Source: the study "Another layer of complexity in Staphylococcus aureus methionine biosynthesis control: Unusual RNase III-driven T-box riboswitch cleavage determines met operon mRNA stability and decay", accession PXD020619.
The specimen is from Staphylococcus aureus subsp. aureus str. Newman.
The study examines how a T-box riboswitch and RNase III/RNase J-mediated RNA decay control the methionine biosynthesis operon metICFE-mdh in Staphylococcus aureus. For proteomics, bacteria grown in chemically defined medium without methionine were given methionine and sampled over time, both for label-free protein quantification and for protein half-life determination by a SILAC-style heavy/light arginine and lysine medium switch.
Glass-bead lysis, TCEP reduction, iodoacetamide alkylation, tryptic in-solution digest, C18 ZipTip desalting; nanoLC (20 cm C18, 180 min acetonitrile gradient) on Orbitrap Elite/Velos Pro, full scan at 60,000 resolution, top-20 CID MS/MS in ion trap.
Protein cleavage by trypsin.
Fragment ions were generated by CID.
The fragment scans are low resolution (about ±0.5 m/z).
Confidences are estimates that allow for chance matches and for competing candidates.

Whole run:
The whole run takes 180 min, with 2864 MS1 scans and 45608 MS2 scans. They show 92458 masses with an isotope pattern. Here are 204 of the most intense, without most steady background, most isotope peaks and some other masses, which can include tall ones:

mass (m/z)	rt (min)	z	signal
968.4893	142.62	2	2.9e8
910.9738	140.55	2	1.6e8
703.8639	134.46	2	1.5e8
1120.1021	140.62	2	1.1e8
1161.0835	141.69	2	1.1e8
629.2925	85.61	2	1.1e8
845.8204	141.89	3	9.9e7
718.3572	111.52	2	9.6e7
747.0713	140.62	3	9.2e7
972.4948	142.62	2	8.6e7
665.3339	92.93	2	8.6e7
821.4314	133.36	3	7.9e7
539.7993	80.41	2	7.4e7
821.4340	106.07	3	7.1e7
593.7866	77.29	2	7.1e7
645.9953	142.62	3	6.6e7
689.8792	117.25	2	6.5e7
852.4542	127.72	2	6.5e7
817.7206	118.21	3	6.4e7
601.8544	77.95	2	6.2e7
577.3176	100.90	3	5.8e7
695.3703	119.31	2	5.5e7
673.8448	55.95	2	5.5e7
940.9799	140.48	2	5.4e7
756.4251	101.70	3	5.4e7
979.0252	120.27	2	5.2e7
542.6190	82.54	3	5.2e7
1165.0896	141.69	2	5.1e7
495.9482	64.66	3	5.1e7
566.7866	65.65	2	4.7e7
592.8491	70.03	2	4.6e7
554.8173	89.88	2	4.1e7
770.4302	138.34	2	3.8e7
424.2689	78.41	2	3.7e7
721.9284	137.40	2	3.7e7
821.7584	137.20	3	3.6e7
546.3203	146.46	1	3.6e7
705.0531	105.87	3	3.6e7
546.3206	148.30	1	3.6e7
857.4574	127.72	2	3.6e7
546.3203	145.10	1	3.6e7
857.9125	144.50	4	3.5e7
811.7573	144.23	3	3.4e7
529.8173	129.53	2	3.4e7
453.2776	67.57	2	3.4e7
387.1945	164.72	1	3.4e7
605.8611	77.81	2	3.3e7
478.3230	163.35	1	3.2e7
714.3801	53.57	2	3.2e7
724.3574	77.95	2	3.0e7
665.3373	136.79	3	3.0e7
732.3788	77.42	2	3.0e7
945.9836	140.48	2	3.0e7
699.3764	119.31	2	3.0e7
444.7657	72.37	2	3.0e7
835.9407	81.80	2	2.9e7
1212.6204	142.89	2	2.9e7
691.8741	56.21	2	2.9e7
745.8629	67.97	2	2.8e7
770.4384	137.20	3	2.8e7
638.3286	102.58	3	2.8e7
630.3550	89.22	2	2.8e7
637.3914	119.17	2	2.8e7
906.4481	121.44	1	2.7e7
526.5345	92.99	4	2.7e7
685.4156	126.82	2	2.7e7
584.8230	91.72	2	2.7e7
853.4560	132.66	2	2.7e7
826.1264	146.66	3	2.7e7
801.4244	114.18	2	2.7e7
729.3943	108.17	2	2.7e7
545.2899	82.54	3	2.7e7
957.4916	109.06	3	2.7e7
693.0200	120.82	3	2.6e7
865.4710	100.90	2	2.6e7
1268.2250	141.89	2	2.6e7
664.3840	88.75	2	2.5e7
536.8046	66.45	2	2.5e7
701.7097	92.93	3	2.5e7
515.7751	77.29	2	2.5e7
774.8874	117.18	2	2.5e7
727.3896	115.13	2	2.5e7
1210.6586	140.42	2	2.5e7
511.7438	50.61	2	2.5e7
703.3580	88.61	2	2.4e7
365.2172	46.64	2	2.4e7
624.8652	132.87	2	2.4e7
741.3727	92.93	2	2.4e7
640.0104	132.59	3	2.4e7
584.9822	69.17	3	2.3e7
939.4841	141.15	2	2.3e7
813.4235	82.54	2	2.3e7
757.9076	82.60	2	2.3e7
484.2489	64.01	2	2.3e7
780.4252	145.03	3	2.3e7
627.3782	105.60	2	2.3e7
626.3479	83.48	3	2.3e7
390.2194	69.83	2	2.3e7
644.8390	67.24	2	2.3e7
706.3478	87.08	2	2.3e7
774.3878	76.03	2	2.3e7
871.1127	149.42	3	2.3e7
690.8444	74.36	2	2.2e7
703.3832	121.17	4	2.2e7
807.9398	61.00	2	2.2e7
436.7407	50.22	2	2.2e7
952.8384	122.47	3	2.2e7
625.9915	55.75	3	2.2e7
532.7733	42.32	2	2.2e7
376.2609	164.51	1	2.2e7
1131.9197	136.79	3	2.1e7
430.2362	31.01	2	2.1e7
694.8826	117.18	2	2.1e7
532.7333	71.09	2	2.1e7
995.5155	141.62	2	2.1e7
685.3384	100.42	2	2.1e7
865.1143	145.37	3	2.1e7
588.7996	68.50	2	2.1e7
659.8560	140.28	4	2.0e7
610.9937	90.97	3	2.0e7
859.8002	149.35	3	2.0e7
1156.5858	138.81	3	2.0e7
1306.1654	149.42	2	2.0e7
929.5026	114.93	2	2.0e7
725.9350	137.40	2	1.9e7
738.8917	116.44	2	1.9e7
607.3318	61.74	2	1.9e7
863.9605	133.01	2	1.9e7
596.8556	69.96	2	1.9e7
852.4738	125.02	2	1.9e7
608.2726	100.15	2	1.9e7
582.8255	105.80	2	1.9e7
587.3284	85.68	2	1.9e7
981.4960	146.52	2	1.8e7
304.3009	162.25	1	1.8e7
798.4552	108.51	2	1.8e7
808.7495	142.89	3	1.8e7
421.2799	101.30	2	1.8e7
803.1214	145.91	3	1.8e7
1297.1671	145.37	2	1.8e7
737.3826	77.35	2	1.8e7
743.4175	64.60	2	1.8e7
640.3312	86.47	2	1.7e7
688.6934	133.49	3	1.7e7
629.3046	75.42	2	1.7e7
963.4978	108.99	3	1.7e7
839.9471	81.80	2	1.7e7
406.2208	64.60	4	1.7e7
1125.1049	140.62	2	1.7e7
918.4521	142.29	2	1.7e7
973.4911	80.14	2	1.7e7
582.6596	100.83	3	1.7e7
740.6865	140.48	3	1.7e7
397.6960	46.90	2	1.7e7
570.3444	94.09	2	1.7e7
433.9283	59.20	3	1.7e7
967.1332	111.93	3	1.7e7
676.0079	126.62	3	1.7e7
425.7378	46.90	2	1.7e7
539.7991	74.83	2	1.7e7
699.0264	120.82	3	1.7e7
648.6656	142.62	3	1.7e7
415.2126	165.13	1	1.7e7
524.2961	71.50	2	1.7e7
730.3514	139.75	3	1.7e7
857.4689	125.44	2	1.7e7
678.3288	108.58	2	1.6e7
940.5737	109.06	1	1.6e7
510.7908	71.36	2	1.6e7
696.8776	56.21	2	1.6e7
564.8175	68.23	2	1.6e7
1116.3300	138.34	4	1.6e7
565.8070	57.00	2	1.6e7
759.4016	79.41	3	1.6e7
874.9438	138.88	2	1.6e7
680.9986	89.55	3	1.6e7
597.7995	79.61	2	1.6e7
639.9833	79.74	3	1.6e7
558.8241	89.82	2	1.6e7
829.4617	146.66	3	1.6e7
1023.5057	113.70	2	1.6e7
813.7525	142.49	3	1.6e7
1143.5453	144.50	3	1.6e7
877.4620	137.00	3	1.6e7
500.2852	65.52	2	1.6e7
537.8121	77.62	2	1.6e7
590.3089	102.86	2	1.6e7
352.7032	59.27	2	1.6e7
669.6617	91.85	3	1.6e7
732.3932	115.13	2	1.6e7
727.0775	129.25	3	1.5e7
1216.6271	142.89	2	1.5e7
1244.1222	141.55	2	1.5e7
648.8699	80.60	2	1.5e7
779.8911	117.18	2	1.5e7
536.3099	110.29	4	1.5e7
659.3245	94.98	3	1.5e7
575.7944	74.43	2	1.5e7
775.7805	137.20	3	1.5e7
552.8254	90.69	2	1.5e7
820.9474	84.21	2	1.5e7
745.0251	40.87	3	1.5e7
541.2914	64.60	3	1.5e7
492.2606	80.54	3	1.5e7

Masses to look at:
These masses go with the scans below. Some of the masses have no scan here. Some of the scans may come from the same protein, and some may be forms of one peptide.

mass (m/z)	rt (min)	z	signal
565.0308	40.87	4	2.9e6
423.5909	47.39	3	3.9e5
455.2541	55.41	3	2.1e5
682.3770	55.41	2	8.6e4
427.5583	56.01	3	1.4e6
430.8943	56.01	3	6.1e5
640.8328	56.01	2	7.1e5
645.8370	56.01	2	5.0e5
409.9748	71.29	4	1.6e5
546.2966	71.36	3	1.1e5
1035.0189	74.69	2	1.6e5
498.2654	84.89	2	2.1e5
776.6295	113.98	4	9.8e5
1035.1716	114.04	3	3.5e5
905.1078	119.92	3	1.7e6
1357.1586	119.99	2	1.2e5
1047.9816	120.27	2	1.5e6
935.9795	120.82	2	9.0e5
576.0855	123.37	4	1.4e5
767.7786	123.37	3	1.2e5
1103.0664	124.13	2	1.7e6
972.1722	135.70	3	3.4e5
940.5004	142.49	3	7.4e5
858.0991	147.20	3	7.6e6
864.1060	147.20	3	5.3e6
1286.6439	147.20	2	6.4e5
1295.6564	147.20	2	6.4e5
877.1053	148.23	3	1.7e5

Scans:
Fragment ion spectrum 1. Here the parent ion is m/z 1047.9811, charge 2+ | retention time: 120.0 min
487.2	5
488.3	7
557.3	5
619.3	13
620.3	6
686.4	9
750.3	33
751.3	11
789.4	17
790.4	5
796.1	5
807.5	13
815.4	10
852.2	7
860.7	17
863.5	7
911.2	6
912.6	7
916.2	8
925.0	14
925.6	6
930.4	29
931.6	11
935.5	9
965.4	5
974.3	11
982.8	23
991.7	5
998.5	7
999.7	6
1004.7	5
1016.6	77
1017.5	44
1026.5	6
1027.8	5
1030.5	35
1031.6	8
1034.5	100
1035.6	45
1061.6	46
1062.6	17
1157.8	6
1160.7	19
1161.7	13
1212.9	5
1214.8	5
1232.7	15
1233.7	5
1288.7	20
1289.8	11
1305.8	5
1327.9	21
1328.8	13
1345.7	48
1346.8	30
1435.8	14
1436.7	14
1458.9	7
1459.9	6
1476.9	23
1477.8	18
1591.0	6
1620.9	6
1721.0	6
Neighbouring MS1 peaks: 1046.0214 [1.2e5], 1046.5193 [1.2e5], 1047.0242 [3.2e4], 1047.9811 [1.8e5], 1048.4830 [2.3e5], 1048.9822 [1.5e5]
Proposed peptide: ETEDGQFKVPTIMNEEDL - 0.99
Protein: Aspartyl/glutamyl-tRNA(Asn/Gln) amidotransferase subunit C (gatC, A6QIC9)
Fragment ions: 487.2 = y4-H2O | 488.3 = y4-NH3 | 619.3 = y5 | 620.3 = y5 isotope | 750.3 = y6 | 751.3 = y6 isotope | 789.4 = b7-H2O | 796.1 = b14^2+ | 807.5 = b7 | 860.7 = b15^2+ | 863.5 = y7 | 925.0 = b16^2+ | 935.5 = b8 | 1016.6 = b9-H2O | 1017.5 = b9-H2O isotope | 1034.5 = b9 | 1035.6 = b9 isotope | 1061.6 = y9 | 1062.6 = y9 isotope | 1160.7 = y10 | 1161.7 = y10 isotope | 1232.7 = b11 | 1233.7 = b11 isotope | 1288.7 = y11 | 1289.8 = y11 isotope | 1345.7 = b12 | 1346.8 = b12 isotope | 1435.8 = y12 | 1436.7 = y12 isotope | 1458.9 = b13-H2O | 1459.9 = b13-H2O isotope | 1476.9 = b13 | 1477.8 = b13 isotope | 1591.0 = b14 | 1620.9 = y14

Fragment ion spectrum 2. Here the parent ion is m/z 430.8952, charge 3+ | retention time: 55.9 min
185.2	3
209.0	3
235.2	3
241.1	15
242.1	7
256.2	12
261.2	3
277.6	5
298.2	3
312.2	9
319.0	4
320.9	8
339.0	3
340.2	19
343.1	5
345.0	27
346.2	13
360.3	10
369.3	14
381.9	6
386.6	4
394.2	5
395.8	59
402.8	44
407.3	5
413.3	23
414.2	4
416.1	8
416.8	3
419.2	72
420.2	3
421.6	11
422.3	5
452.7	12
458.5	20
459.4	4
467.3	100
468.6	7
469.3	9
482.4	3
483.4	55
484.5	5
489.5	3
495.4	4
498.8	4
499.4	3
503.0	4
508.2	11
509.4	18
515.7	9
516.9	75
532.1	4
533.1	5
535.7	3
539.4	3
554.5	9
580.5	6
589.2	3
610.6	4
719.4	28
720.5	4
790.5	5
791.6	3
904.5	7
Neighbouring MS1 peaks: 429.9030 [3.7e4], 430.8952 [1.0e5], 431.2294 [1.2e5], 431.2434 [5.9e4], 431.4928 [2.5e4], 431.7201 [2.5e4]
Proposed peptide: EEVEHIANLAR(+10.01) - 0.99
Protein: Aspartyl/glutamyl-tRNA(Asn/Gln) amidotransferase subunit C (gatC, A6QIC9)
Fragment ions: 241.1 = b2-H2O | 256.2 = y2 | 312.2 = y8^3+ | 340.2 = b3-H2O | 345.0 = y9^3+ | 360.3 = b6-H2O^2+ | 369.3 = y3 or b6^2+ | 395.8 = b7-H2O^2+ | 402.8 = y7^2+ | 452.7 = b8-H2O^2+ | 458.5 = y8-H2O^2+ | 467.3 = y8^2+ | 469.3 = b4-H2O | 483.4 = y4 | 484.5 = y4 isotope | 509.4 = b9-H2O^2+ | 516.9 = y9^2+ | 554.5 = y5 | 719.4 = b6-H2O | 720.5 = b6-H2O isotope

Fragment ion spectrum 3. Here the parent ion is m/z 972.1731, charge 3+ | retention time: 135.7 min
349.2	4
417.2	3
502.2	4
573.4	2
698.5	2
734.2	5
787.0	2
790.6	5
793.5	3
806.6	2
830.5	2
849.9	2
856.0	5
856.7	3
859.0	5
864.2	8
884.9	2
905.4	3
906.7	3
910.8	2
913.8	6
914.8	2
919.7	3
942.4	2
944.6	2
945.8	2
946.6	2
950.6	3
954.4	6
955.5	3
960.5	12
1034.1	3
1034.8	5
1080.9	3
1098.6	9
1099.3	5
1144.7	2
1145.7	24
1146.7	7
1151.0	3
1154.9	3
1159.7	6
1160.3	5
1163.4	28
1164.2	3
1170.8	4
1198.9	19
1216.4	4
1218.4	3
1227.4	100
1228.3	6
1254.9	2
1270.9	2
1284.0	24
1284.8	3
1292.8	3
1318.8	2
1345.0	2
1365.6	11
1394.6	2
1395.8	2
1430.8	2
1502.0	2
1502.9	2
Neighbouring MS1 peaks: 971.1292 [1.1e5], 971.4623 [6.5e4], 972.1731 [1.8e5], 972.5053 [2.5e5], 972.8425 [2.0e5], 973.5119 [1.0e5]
Proposed peptide: QGYIGAEELQVFLANK(+8.01)PEIYIC(+57.02)GGTK(+8.01) - 0.99
Protein: nitric oxide dioxygenase (NWMN_0175, A0A0H3K6G1)
Fragment ions: 349.2 = b3 | 502.2 = b5-NH3 | 734.2 = y13^2+ | 790.6 = y14^2+ | 806.6 = y7 | 864.2 = y15^2+ | 919.7 = y8 | 1034.1 = y18^2+ | 1098.6 = y19^2+ | 1145.7 = y10 | 1146.7 = y10 isotope | 1163.4 = y20^2+ | 1198.9 = y21^2+ | 1227.4 = y22^2+ | 1284.0 = y23^2+ | 1365.6 = y24^2+ | 1395.8 = y12

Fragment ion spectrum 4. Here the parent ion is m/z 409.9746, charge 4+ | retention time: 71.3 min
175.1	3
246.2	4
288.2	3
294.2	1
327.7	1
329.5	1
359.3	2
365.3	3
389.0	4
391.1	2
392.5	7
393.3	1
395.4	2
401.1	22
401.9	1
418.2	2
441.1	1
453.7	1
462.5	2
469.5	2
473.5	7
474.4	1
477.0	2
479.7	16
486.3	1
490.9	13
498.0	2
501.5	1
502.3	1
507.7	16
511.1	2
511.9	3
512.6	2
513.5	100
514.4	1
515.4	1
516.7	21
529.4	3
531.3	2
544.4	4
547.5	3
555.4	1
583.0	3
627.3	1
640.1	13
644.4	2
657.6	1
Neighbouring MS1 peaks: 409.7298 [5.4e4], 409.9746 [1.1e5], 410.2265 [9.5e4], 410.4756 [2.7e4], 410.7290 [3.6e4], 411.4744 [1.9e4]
Proposed peptide: VTREEVEHIANLAR - 0.99
Protein: Aspartyl/glutamyl-tRNA(Asn/Gln) amidotransferase subunit C (gatC, A6QIC9)
Fragment ions: 175.1 = y1 | 246.2 = y2 | 359.3 = y3 | 479.7 = y12^3+ | 490.9 = b8^2+ | 511.9 = y9^2+ | 513.5 = y13^3+ | 544.4 = y5 | 547.5 = b9^2+ | 583.0 = b10^2+ | 640.1 = b11^2+

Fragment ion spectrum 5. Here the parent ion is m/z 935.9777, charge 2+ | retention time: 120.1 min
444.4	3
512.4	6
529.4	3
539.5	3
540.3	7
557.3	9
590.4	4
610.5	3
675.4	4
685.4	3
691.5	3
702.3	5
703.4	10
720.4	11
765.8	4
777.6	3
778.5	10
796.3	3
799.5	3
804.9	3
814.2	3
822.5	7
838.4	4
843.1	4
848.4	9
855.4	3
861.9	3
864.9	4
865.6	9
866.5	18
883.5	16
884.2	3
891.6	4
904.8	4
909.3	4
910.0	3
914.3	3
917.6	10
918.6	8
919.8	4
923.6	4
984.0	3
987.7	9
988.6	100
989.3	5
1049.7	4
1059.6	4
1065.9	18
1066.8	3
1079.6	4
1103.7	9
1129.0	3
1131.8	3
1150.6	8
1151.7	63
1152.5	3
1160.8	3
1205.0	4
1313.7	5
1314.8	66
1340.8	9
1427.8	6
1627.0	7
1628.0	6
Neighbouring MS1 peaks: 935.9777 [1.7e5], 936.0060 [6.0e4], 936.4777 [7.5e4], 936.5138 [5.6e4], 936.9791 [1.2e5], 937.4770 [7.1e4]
Proposed peptide: LTDNIYYPISTLYER(+10.01) - 0.99
Protein: Anthranilate/para-aminobenzoate synthase component I (pabB, A0A0H3K7H3)
Fragment ions: 444.4 = b4 | 529.4 = a5 | 540.3 = b5-NH3 | 557.3 = b5 | 590.4 = y4 | 691.5 = y5 | 702.3 = b6-H2O | 703.4 = b6-NH3 | 720.4 = b6 | 778.5 = y6 | 866.5 = b7-NH3 | 883.5 = b7 | 891.6 = y7 | 988.6 = y8 | 1151.7 = y9 | 1152.5 = y9 isotope | 1314.8 = y10 | 1427.8 = y11

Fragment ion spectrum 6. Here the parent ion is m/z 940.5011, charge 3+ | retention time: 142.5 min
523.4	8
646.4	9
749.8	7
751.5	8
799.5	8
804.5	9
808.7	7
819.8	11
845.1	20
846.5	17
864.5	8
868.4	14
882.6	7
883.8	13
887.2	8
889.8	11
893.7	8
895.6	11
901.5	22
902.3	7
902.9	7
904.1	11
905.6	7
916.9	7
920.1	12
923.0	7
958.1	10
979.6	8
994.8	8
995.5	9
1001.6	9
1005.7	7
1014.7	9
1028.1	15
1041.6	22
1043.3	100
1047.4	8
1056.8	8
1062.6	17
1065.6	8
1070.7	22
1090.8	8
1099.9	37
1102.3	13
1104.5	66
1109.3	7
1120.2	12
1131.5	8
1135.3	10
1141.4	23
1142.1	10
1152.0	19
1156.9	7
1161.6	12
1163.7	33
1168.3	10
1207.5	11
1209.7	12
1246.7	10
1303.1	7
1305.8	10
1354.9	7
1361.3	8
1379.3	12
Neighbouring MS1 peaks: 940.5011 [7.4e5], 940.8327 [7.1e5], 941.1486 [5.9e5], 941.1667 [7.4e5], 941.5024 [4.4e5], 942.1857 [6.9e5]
Proposed peptide: GIYC(+57.02)GAIGLLLPTEDDKMIFNIPIR - 0.99
Protein: Anthranilate/para-aminobenzoate synthase component I (pabB, A0A0H3K7H3)
Fragment ions: 845.1 = y14^2+ or b16^2+ | 901.5 = y15^2+ | 905.6 = b9 | 958.1 = y16^2+ | 1005.7 = y17-H2O^2+ | 1014.7 = y17^2+ | 1043.3 = y18^2+ | 1090.8 = y19-H2O^2+ | 1099.9 = y19^2+ | 1104.5 = b20^2+ | 1131.5 = b11 or y9 | 1135.3 = y20^2+ | 1161.6 = b21^2+ | 1163.7 = y21^2+ | 1246.7 = y10

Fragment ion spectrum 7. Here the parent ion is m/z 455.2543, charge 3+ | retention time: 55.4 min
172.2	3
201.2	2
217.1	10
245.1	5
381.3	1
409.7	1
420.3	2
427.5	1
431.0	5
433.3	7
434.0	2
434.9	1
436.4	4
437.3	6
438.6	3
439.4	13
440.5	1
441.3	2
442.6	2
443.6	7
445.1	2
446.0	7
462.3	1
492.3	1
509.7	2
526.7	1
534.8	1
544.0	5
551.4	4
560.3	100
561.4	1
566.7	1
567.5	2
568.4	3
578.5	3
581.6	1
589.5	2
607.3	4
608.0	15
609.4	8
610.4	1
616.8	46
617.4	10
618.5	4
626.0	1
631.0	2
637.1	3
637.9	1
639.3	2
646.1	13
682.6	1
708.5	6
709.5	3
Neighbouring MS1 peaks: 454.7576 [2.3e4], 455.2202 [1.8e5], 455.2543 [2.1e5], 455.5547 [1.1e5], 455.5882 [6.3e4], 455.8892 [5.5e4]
Proposed peptide: MLTEQEK(+8.01)DIIK(+8.01) - 0.99
Protein: nitric oxide dioxygenase (NWMN_0175, A0A0H3K6G1)
Fragment ions: 217.1 = a2 | 245.1 = b2 | 509.7 = y8^2+ | 560.3 = y9^2+ | 608.0 = y10-H2O^2+ | 616.8 = y10^2+

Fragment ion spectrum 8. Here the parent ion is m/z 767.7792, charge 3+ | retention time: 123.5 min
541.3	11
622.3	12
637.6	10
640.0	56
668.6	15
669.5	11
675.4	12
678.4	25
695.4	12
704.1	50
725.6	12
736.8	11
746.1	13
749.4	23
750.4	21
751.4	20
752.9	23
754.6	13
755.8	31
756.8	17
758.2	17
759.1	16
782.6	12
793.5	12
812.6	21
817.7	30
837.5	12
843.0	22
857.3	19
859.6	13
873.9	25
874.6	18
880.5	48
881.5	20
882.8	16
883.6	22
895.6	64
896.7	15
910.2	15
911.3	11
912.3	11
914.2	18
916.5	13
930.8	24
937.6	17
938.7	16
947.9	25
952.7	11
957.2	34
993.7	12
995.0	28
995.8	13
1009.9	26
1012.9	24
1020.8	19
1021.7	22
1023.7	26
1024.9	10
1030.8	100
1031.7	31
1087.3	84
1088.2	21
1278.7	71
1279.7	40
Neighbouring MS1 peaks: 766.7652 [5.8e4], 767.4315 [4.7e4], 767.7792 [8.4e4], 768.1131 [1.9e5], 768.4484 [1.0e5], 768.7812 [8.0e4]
Proposed peptide: KLAELINIKPSTLSDYLNLR - 0.99
Protein: Phage cI-like repressor (NWMN_1921, A0A0H3KDZ7)
Fragment ions: 640.0 = y11^2+ | 678.4 = y5 | 704.1 = y12^2+ | 782.6 = b7 | 793.5 = y6 | 812.6 = b15^2+ | 817.7 = y14^2+ | 880.5 = y7 | 881.5 = y7 isotope | 895.6 = b8 | 896.7 = b8 isotope | 930.8 = y16^2+ | 993.7 = y8 | 1023.7 = b9 | 1024.9 = b9 isotope | 1030.8 = y18^2+ | 1087.3 = y19^2+ | 1278.7 = y11 | 1279.7 = y11 isotope

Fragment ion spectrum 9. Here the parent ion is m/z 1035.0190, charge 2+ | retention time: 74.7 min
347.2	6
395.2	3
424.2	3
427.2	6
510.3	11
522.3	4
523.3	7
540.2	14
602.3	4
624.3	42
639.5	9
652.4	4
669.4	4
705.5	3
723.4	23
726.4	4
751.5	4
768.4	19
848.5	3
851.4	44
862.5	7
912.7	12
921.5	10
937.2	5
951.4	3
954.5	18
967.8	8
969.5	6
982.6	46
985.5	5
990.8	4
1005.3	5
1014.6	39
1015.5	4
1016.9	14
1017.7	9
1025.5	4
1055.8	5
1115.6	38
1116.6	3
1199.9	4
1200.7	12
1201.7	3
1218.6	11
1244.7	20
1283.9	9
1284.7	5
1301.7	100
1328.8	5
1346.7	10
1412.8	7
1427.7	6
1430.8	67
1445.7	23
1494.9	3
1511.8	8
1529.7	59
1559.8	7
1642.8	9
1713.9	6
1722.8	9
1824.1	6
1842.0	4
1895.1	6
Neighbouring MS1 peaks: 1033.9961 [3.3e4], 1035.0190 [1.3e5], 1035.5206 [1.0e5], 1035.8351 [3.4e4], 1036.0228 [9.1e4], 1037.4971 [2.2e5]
Proposed peptide: VQQAIVEGETYQVNYTAR - 0.99
Protein: Anthranilate/para-aminobenzoate synthase component I (pabB, A0A0H3K7H3)
Fragment ions: 347.2 = y3 | 427.2 = b4 | 510.3 = y4 | 522.3 = b5-H2O | 523.3 = b5-NH3 | 540.2 = b5 | 624.3 = y5 | 639.5 = b6 | 705.5 = y6-H2O | 723.4 = y6 | 751.5 = b7-NH3 | 768.4 = b7 | 848.5 = y15-H2O^2+ | 851.4 = y7 | 921.5 = y16^2+ | 954.5 = b9 | 985.5 = y17^2+ | 1014.6 = y8 | 1015.5 = y8 isotope | 1115.6 = y9 | 1116.6 = y9 isotope | 1200.7 = b11-H2O | 1218.6 = b11 | 1244.7 = y10 | 1301.7 = y11 | 1328.8 = b12-H2O | 1346.7 = b12 | 1412.8 = y12-H2O | 1427.7 = b13-H2O | 1430.8 = y12 | 1445.7 = b13 | 1529.7 = y13 | 1559.8 = b14 | 1642.8 = y14 | 1713.9 = y15 | 1722.8 = b15 | 1842.0 = y16 | 1895.1 = b17

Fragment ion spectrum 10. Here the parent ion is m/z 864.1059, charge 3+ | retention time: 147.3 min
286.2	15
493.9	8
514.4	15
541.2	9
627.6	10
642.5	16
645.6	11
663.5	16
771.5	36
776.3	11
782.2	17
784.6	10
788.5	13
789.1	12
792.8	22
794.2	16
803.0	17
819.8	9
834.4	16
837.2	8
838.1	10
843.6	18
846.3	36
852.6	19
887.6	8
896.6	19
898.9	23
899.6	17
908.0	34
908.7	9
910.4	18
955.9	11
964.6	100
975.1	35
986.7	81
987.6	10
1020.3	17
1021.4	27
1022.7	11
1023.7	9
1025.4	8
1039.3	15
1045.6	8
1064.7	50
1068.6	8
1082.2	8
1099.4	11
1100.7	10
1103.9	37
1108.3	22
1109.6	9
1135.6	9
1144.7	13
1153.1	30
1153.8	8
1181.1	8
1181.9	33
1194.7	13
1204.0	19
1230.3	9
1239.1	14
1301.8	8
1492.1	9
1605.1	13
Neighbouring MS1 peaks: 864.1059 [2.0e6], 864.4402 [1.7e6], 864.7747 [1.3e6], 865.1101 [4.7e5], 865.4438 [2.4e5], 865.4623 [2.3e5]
Proposed peptide: IDFSSILETFK(+8.01)DSLSQEQEVTR(+10.01) - 0.99
Protein: Bacterial non-heme ferritin (ftnA, Q99SZ3)
Fragment ions: 286.2 = y2 | 493.9 = y8^2+ | 514.4 = y4 | 642.5 = y5 | 645.6 = b11^2+ or b6-H2O | 663.5 = b6 | 771.5 = y6 | 788.5 = y20^3+ | 794.2 = b14-H2O^2+ | 803.0 = b14^2+ | 843.6 = y14^2+ | 846.3 = b15^2+ | 887.6 = b8-H2O | 899.6 = y7 | 908.0 = y15^2+ | 964.6 = y16^2+ | 975.1 = b17^2+ | 986.7 = y8 | 987.6 = y8 isotope | 1021.4 = y17^2+ | 1039.3 = b18^2+ | 1064.7 = y18^2+ | 1099.4 = y19-H2O^2+ | 1103.9 = b19^2+ | 1108.3 = y19^2+ | 1135.6 = b10-H2O | 1153.1 = b20^2+ | 1153.8 = b10 | 1181.9 = y20^2+ | 1194.7 = b21-H2O^2+ | 1204.0 = b21^2+ | 1230.3 = y21-H2O^2+ | 1239.1 = y21^2+ | 1301.8 = y11 | 1605.1 = b14

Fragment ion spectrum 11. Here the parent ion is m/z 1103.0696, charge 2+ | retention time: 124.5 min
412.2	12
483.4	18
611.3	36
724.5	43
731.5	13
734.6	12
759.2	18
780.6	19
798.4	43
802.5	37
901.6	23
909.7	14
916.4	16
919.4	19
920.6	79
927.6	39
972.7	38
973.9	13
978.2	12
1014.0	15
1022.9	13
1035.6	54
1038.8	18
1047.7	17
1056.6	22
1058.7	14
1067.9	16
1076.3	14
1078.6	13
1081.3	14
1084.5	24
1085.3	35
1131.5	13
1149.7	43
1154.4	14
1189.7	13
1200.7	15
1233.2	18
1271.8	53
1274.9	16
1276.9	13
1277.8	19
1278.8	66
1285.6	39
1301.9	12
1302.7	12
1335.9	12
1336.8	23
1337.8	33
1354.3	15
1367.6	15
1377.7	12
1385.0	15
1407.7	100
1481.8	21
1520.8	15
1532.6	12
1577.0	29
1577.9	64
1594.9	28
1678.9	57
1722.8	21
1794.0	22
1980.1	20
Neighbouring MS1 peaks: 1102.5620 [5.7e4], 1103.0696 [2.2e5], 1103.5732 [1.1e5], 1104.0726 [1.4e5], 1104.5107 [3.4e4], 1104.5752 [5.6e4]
Proposed peptide: AIQDVTGLEENDPVIQAWAK(+8.01) - 0.99
Protein: nitric oxide dioxygenase (NWMN_0175, A0A0H3K6G1)
Fragment ions: 412.2 = y3 | 483.4 = y4 | 611.3 = y5 or b6-NH3 | 724.5 = y6 | 780.6 = b8-H2O or y14-H2O^2+ | 798.4 = b8 | 920.6 = y8 | 927.6 = b9 | 1035.6 = y9 | 1056.6 = b10 | 1058.7 = y19-H2O^2+ | 1067.9 = y19^2+ | 1149.7 = y10 | 1278.8 = y11 | 1285.6 = b12 | 1407.7 = y12 | 1481.8 = b14 | 1520.8 = y13 | 1577.9 = y14 | 1594.9 = b15 | 1678.9 = y15 | 1722.8 = b16 | 1794.0 = b17 | 1980.1 = b18

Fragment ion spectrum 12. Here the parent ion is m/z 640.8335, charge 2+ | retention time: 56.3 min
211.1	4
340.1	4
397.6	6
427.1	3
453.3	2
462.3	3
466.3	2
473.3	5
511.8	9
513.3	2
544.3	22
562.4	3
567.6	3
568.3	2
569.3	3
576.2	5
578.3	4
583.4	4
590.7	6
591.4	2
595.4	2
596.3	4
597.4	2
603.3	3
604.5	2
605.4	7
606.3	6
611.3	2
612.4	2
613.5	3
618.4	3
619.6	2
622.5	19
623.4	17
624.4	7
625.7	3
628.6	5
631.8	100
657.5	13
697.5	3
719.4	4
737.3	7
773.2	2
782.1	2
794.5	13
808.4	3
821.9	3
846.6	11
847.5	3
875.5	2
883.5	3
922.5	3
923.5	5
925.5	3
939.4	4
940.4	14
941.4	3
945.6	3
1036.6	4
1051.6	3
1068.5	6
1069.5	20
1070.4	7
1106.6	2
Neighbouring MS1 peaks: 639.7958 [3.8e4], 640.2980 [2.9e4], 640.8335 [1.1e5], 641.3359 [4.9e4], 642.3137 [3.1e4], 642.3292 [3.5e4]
Relative to scan 2, this peptide measures about 10.01 Da lighter. Shifted by that mass, divided by the ion's charge: scan 2's y4 to 473.3, y5 to 544.3, y9^2+ to 511.8.
Proposed peptide: EEVEHIANLAR - 0.99
Protein: Aspartyl/glutamyl-tRNA(Asn/Gln) amidotransferase subunit C (gatC, A6QIC9)
Fragment ions: 340.1 = b3-H2O | 473.3 = y4 | 511.8 = y9^2+ | 544.3 = y5 | 596.3 = a5 | 631.8 = prec-H2O^2+ | 657.5 = y6 | 719.4 = b6-H2O | 737.3 = b6 | 794.5 = y7 | 808.4 = b7 | 922.5 = b8 | 923.5 = y8 | 1106.6 = b10

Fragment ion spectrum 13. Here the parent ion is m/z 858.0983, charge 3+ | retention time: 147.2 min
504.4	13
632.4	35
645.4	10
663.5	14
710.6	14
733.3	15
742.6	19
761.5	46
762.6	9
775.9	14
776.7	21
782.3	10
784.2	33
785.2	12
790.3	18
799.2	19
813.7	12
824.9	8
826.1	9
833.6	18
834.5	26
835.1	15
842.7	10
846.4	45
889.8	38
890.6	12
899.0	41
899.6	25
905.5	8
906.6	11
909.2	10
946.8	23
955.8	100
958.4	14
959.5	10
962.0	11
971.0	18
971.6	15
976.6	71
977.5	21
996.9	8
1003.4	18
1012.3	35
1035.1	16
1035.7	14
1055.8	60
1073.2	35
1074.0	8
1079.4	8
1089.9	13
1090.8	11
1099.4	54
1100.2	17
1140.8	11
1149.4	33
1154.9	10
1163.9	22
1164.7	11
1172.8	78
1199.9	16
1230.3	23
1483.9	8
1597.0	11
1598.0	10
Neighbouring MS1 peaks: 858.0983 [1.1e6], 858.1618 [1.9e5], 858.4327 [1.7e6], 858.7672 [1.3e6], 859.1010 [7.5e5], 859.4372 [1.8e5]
Relative to scan 10, this peptide measures about 18.02 Da lighter. Shared peaks include scan 10's b6. Shifted by that mass, divided by the ion's charge: scan 10's y14^2+ to 834.5, y15^2+ to 899.0, y16^2+ to 955.8, y17^2+ to 1012.3, y18^2+ to 1055.8.
Proposed peptide: IDFSSILETFKDSLSQEQEVTR - 0.99
Protein: Bacterial non-heme ferritin (ftnA, Q99SZ3)
Fragment ions: 504.4 = y4 | 632.4 = y5 | 645.4 = b6-H2O | 663.5 = b6 | 710.6 = y12^2+ | 733.3 = y19^3+ or b13-H2O^2+ | 742.6 = b13^2+ | 761.5 = y6 | 762.6 = y6 isotope | 782.3 = y20^3+ | 784.2 = y13^2+ | 799.2 = b14^2+ | 833.6 = b15-H2O^2+ | 834.5 = y14^2+ | 842.7 = b15^2+ | 889.8 = y7 | 890.6 = y7 isotope | 899.0 = y15^2+ | 905.5 = b8 | 906.6 = b16^2+ | 955.8 = y16^2+ | 962.0 = b17-H2O^2+ | 971.0 = b17^2+ | 976.6 = y8 | 977.5 = y8 isotope | 1012.3 = y17^2+ | 1035.1 = b18^2+ | 1055.8 = y18^2+ | 1099.4 = y19^2+ | 1149.4 = b20^2+ | 1172.8 = y20^2+ | 1199.9 = b21^2+ | 1230.3 = y21^2+ | 1483.9 = b13 | 1597.0 = b14 | 1598.0 = b14 isotope

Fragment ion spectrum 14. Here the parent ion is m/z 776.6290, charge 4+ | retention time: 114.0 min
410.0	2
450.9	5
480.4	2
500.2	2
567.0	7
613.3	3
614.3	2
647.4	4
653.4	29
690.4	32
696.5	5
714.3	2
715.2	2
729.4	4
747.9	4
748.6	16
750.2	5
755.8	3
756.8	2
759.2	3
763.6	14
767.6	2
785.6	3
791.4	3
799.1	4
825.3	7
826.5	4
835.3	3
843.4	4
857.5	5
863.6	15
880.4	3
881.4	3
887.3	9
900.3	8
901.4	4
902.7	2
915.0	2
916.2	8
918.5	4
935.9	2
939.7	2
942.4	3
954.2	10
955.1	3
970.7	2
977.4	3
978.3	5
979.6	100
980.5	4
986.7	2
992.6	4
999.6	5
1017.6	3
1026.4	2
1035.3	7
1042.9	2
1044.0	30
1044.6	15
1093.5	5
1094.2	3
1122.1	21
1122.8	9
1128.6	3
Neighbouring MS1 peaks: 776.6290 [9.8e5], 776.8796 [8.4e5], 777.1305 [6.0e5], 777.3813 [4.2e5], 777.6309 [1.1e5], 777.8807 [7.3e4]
Proposed peptide: QNDSADTEGVEPTYHVLDLQNVLR(+10.01)EDK(+8.01) - 0.99
Protein: Aspartyl/glutamyl-tRNA(Asn/Gln) amidotransferase subunit C (gatC, A6QIC9)
Fragment ions: 653.4 = y16^3+ | 690.4 = y17-H2O^3+ | 748.6 = y19^3+ | 799.1 = y13^2+ | 863.6 = b16-H2O^2+ or y22^3+ | 887.3 = y23^3+ | 900.3 = b9-H2O | 979.6 = y16^2+ | 1044.0 = y17^2+ | 1122.1 = y19^2+

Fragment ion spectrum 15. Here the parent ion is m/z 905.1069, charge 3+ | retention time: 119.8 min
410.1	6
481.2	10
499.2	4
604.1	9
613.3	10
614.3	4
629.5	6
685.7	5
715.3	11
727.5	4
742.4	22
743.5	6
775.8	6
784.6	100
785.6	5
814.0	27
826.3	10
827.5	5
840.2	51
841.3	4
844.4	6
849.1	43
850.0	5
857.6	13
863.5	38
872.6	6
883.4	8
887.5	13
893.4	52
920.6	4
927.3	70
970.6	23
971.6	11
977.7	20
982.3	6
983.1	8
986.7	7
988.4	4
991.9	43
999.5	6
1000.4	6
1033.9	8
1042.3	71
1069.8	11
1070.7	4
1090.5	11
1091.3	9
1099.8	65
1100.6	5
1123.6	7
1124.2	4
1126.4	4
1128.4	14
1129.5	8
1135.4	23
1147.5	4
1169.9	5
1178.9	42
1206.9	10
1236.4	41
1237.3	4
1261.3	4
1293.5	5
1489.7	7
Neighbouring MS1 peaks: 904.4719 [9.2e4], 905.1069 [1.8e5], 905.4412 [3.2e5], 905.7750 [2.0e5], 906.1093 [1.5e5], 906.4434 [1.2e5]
Relative to scan 14, the neutral mass is about 390.19 Da lighter. Moved by the same mass, divided by the ion's charge: scan 14's y13^2+ to 604.1 (y10^2+ here), y16^2+ to 784.6 (y13^2+ here), y17^2+ to 849.1 (y14^2+ here), y19^2+ to 927.3 (y16^2+ here).
Proposed peptide: QNDSADTEGVEPTYHVLDLQNVLR - 0.99
Protein: Aspartyl/glutamyl-tRNA(Asn/Gln) amidotransferase subunit C (gatC, A6QIC9)
Fragment ions: 499.2 = b5-NH3 | 604.1 = y10^2+ | 613.3 = b6-H2O or b12-H2O^2+ | 629.5 = y5 | 715.3 = b7-NH3 | 742.4 = y6 | 743.5 = y6 isotope | 784.6 = y13^2+ | 814.0 = b15-H2O^2+ | 840.2 = y14-H2O^2+ | 844.4 = b8-NH3 | 849.1 = y14^2+ | 857.6 = y7 | 863.5 = b16-H2O^2+ | 872.6 = b16^2+ | 927.3 = y16^2+ | 970.6 = y8 | 971.6 = y8 isotope | 977.7 = b18-H2O^2+ | 986.7 = b18^2+ | 991.9 = y17^2+ | 999.5 = b10-H2O | 1042.3 = y18^2+ | 1069.8 = y9 | 1070.7 = y9 isotope | 1090.5 = y19-H2O^2+ | 1099.8 = y19^2+ | 1128.4 = b11-H2O | 1135.4 = y20^2+ | 1178.9 = y21^2+ | 1206.9 = y10 | 1236.4 = y22^2+ | 1261.3 = b23-H2O^2+ | 1293.5 = y23^2+ | 1489.7 = b14-H2O

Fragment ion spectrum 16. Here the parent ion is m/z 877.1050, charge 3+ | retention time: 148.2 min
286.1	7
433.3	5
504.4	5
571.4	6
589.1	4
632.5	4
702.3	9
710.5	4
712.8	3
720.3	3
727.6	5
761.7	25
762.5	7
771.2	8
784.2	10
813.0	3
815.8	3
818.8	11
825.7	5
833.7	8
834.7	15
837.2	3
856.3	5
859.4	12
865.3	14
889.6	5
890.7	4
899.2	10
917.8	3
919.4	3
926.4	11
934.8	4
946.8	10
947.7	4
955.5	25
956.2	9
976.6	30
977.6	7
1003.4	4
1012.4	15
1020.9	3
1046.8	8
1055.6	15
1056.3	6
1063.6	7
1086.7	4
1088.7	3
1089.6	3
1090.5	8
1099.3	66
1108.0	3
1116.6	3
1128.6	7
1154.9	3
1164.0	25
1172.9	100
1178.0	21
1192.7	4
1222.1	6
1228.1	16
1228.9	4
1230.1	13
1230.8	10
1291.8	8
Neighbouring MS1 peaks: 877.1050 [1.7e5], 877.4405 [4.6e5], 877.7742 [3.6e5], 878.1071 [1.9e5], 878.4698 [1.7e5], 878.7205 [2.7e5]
Relative to scan 13, this peptide measures about 57.02 Da heavier. Shared peaks include scan 13's y14^2+, y15^2+, y16^2+, y17^2+, y18^2+, y19^2+, y20^2+ and y21^2+. Shifted by that mass, divided by the ion's charge: that scan's b13^2+ to 771.2, b20^2+ to 1178.0, b21^2+ to 1228.1.
Proposed peptide: (+57.02)-IDFSSILETFKDSLSQEQEVTR - 0.85
Protein: Bacterial non-heme ferritin (ftnA, Q99SZ3)
Fragment ions: 286.1 = b2 | 433.3 = b3 | 504.4 = y4 | 632.5 = y5 | 702.3 = b6-H2O or y12-NH3^2+ | 710.5 = y12^2+ | 761.7 = y6 | 762.5 = y6 isotope | 771.2 = b13^2+ | 784.2 = y13^2+ | 818.8 = b14-H2O^2+ | 833.7 = b7 | 834.7 = y14^2+ | 889.6 = y7 | 890.7 = y7 isotope | 899.2 = y15^2+ | 926.4 = b16-H2O^2+ | 946.8 = y16-H2O^2+ | 955.5 = y16^2+ | 976.6 = y8 | 977.6 = y8 isotope | 1012.4 = y17^2+ | 1055.6 = y18^2+ | 1099.3 = y19^2+ | 1172.9 = y20^2+ | 1178.0 = b20^2+ | 1192.7 = b10-H2O | 1228.1 = b21^2+ | 1230.1 = y21^2+ | 1291.8 = y11

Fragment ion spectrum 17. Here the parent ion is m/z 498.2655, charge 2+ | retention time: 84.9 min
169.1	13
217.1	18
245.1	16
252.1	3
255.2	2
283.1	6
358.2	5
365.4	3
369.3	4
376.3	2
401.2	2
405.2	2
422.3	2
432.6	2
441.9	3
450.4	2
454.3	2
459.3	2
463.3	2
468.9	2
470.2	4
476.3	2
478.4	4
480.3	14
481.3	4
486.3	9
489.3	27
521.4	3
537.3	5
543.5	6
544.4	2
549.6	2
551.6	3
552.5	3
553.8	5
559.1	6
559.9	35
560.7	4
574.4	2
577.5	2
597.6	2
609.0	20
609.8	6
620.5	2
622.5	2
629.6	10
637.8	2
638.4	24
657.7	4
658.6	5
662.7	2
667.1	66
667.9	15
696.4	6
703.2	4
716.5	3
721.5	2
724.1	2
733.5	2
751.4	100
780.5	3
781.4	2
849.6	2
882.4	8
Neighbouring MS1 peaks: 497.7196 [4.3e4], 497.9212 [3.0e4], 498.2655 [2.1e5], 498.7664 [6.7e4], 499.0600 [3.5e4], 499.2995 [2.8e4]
Proposed peptide: LMLTDFQK - 0.99
Protein: Uncharacterized protein (NWMN_0206, A0A0H3KAA8)
Fragment ions: 217.1 = a2 | 245.1 = b2 | 358.2 = b3 | 405.2 = y3-NH3 | 422.3 = y3 | 459.3 = b4 | 489.3 = prec-H2O^2+ | 537.3 = y4 | 638.4 = y5 | 751.4 = y6 | 882.4 = y7

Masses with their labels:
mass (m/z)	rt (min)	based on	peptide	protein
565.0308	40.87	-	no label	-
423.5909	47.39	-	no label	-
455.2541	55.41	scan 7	MLTEQEK(+8.01)DIIK(+8.01)	nitric oxide dioxygenase (A0A0H3K6G1)
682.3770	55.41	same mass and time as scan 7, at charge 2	MLTEQEK(+8.01)DIIK(+8.01)	nitric oxide dioxygenase (A0A0H3K6G1)
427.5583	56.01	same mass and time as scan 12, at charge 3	EEVEHIANLAR	gatC
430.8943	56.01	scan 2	EEVEHIANLAR(+10.01)	gatC
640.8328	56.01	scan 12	EEVEHIANLAR	gatC
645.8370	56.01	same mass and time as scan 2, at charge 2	EEVEHIANLAR(+10.01)	gatC
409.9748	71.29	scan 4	VTREEVEHIANLAR	gatC
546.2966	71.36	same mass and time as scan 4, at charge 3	VTREEVEHIANLAR	gatC
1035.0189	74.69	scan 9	VQQAIVEGETYQVNYTAR	pabB
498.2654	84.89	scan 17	LMLTDFQK	Uncharacterized protein (A0A0H3KAA8)
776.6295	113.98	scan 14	QNDSADTEGVEPTYHVLDLQNVLR(+10.01)EDK(+8.01)	gatC
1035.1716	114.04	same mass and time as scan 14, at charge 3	QNDSADTEGVEPTYHVLDLQNVLR(+10.01)EDK(+8.01)	gatC
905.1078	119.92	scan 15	QNDSADTEGVEPTYHVLDLQNVLR	gatC
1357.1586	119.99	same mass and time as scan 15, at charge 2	QNDSADTEGVEPTYHVLDLQNVLR	gatC
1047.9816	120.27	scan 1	ETEDGQFKVPTIMNEEDL	gatC
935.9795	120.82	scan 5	LTDNIYYPISTLYER(+10.01)	pabB
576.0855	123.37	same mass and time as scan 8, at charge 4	KLAELINIKPSTLSDYLNLR	Phage cI-like repressor (A0A0H3KDZ7)
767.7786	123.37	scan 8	KLAELINIKPSTLSDYLNLR	Phage cI-like repressor (A0A0H3KDZ7)
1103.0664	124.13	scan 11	AIQDVTGLEENDPVIQAWAK(+8.01)	nitric oxide dioxygenase (A0A0H3K6G1)
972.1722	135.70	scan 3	QGYIGAEELQVFLANK(+8.01)PEIYIC(+57.02)GGTK(+8.01)	nitric oxide dioxygenase (A0A0H3K6G1)
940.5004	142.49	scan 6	GIYC(+57.02)GAIGLLLPTEDDKMIFNIPIR	pabB
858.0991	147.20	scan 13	IDFSSILETFKDSLSQEQEVTR	ftnA
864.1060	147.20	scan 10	IDFSSILETFK(+8.01)DSLSQEQEVTR(+10.01)	ftnA
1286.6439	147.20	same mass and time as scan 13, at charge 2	IDFSSILETFKDSLSQEQEVTR	ftnA
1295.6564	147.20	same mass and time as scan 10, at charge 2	IDFSSILETFK(+8.01)DSLSQEQEVTR(+10.01)	ftnA
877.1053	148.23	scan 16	(+57.02)-IDFSSILETFKDSLSQEQEVTR	ftnA

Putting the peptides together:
- Scans 1, 2, 4, 12, 14 and 15: 5 peptides of Aspartyl/glutamyl-tRNA(Asn/Gln) amidotransferase subunit C (gatC, A6QIC9). These scans cover residues 4-17, 41-67 and 83-100 of its 100 residues.
- Scans 3, 7 and 11: 3 peptides of nitric oxide dioxygenase (NWMN_0175, A0A0H3K6G1). These scans cover residues 1-11, 105-124 and 324-349 of its 381 residues.
- Scans 5, 6 and 9: 3 peptides of Anthranilate/para-aminobenzoate synthase component I (pabB, A0A0H3K7H3). These scans cover residues 126-158 and 319-343 of its 383 residues.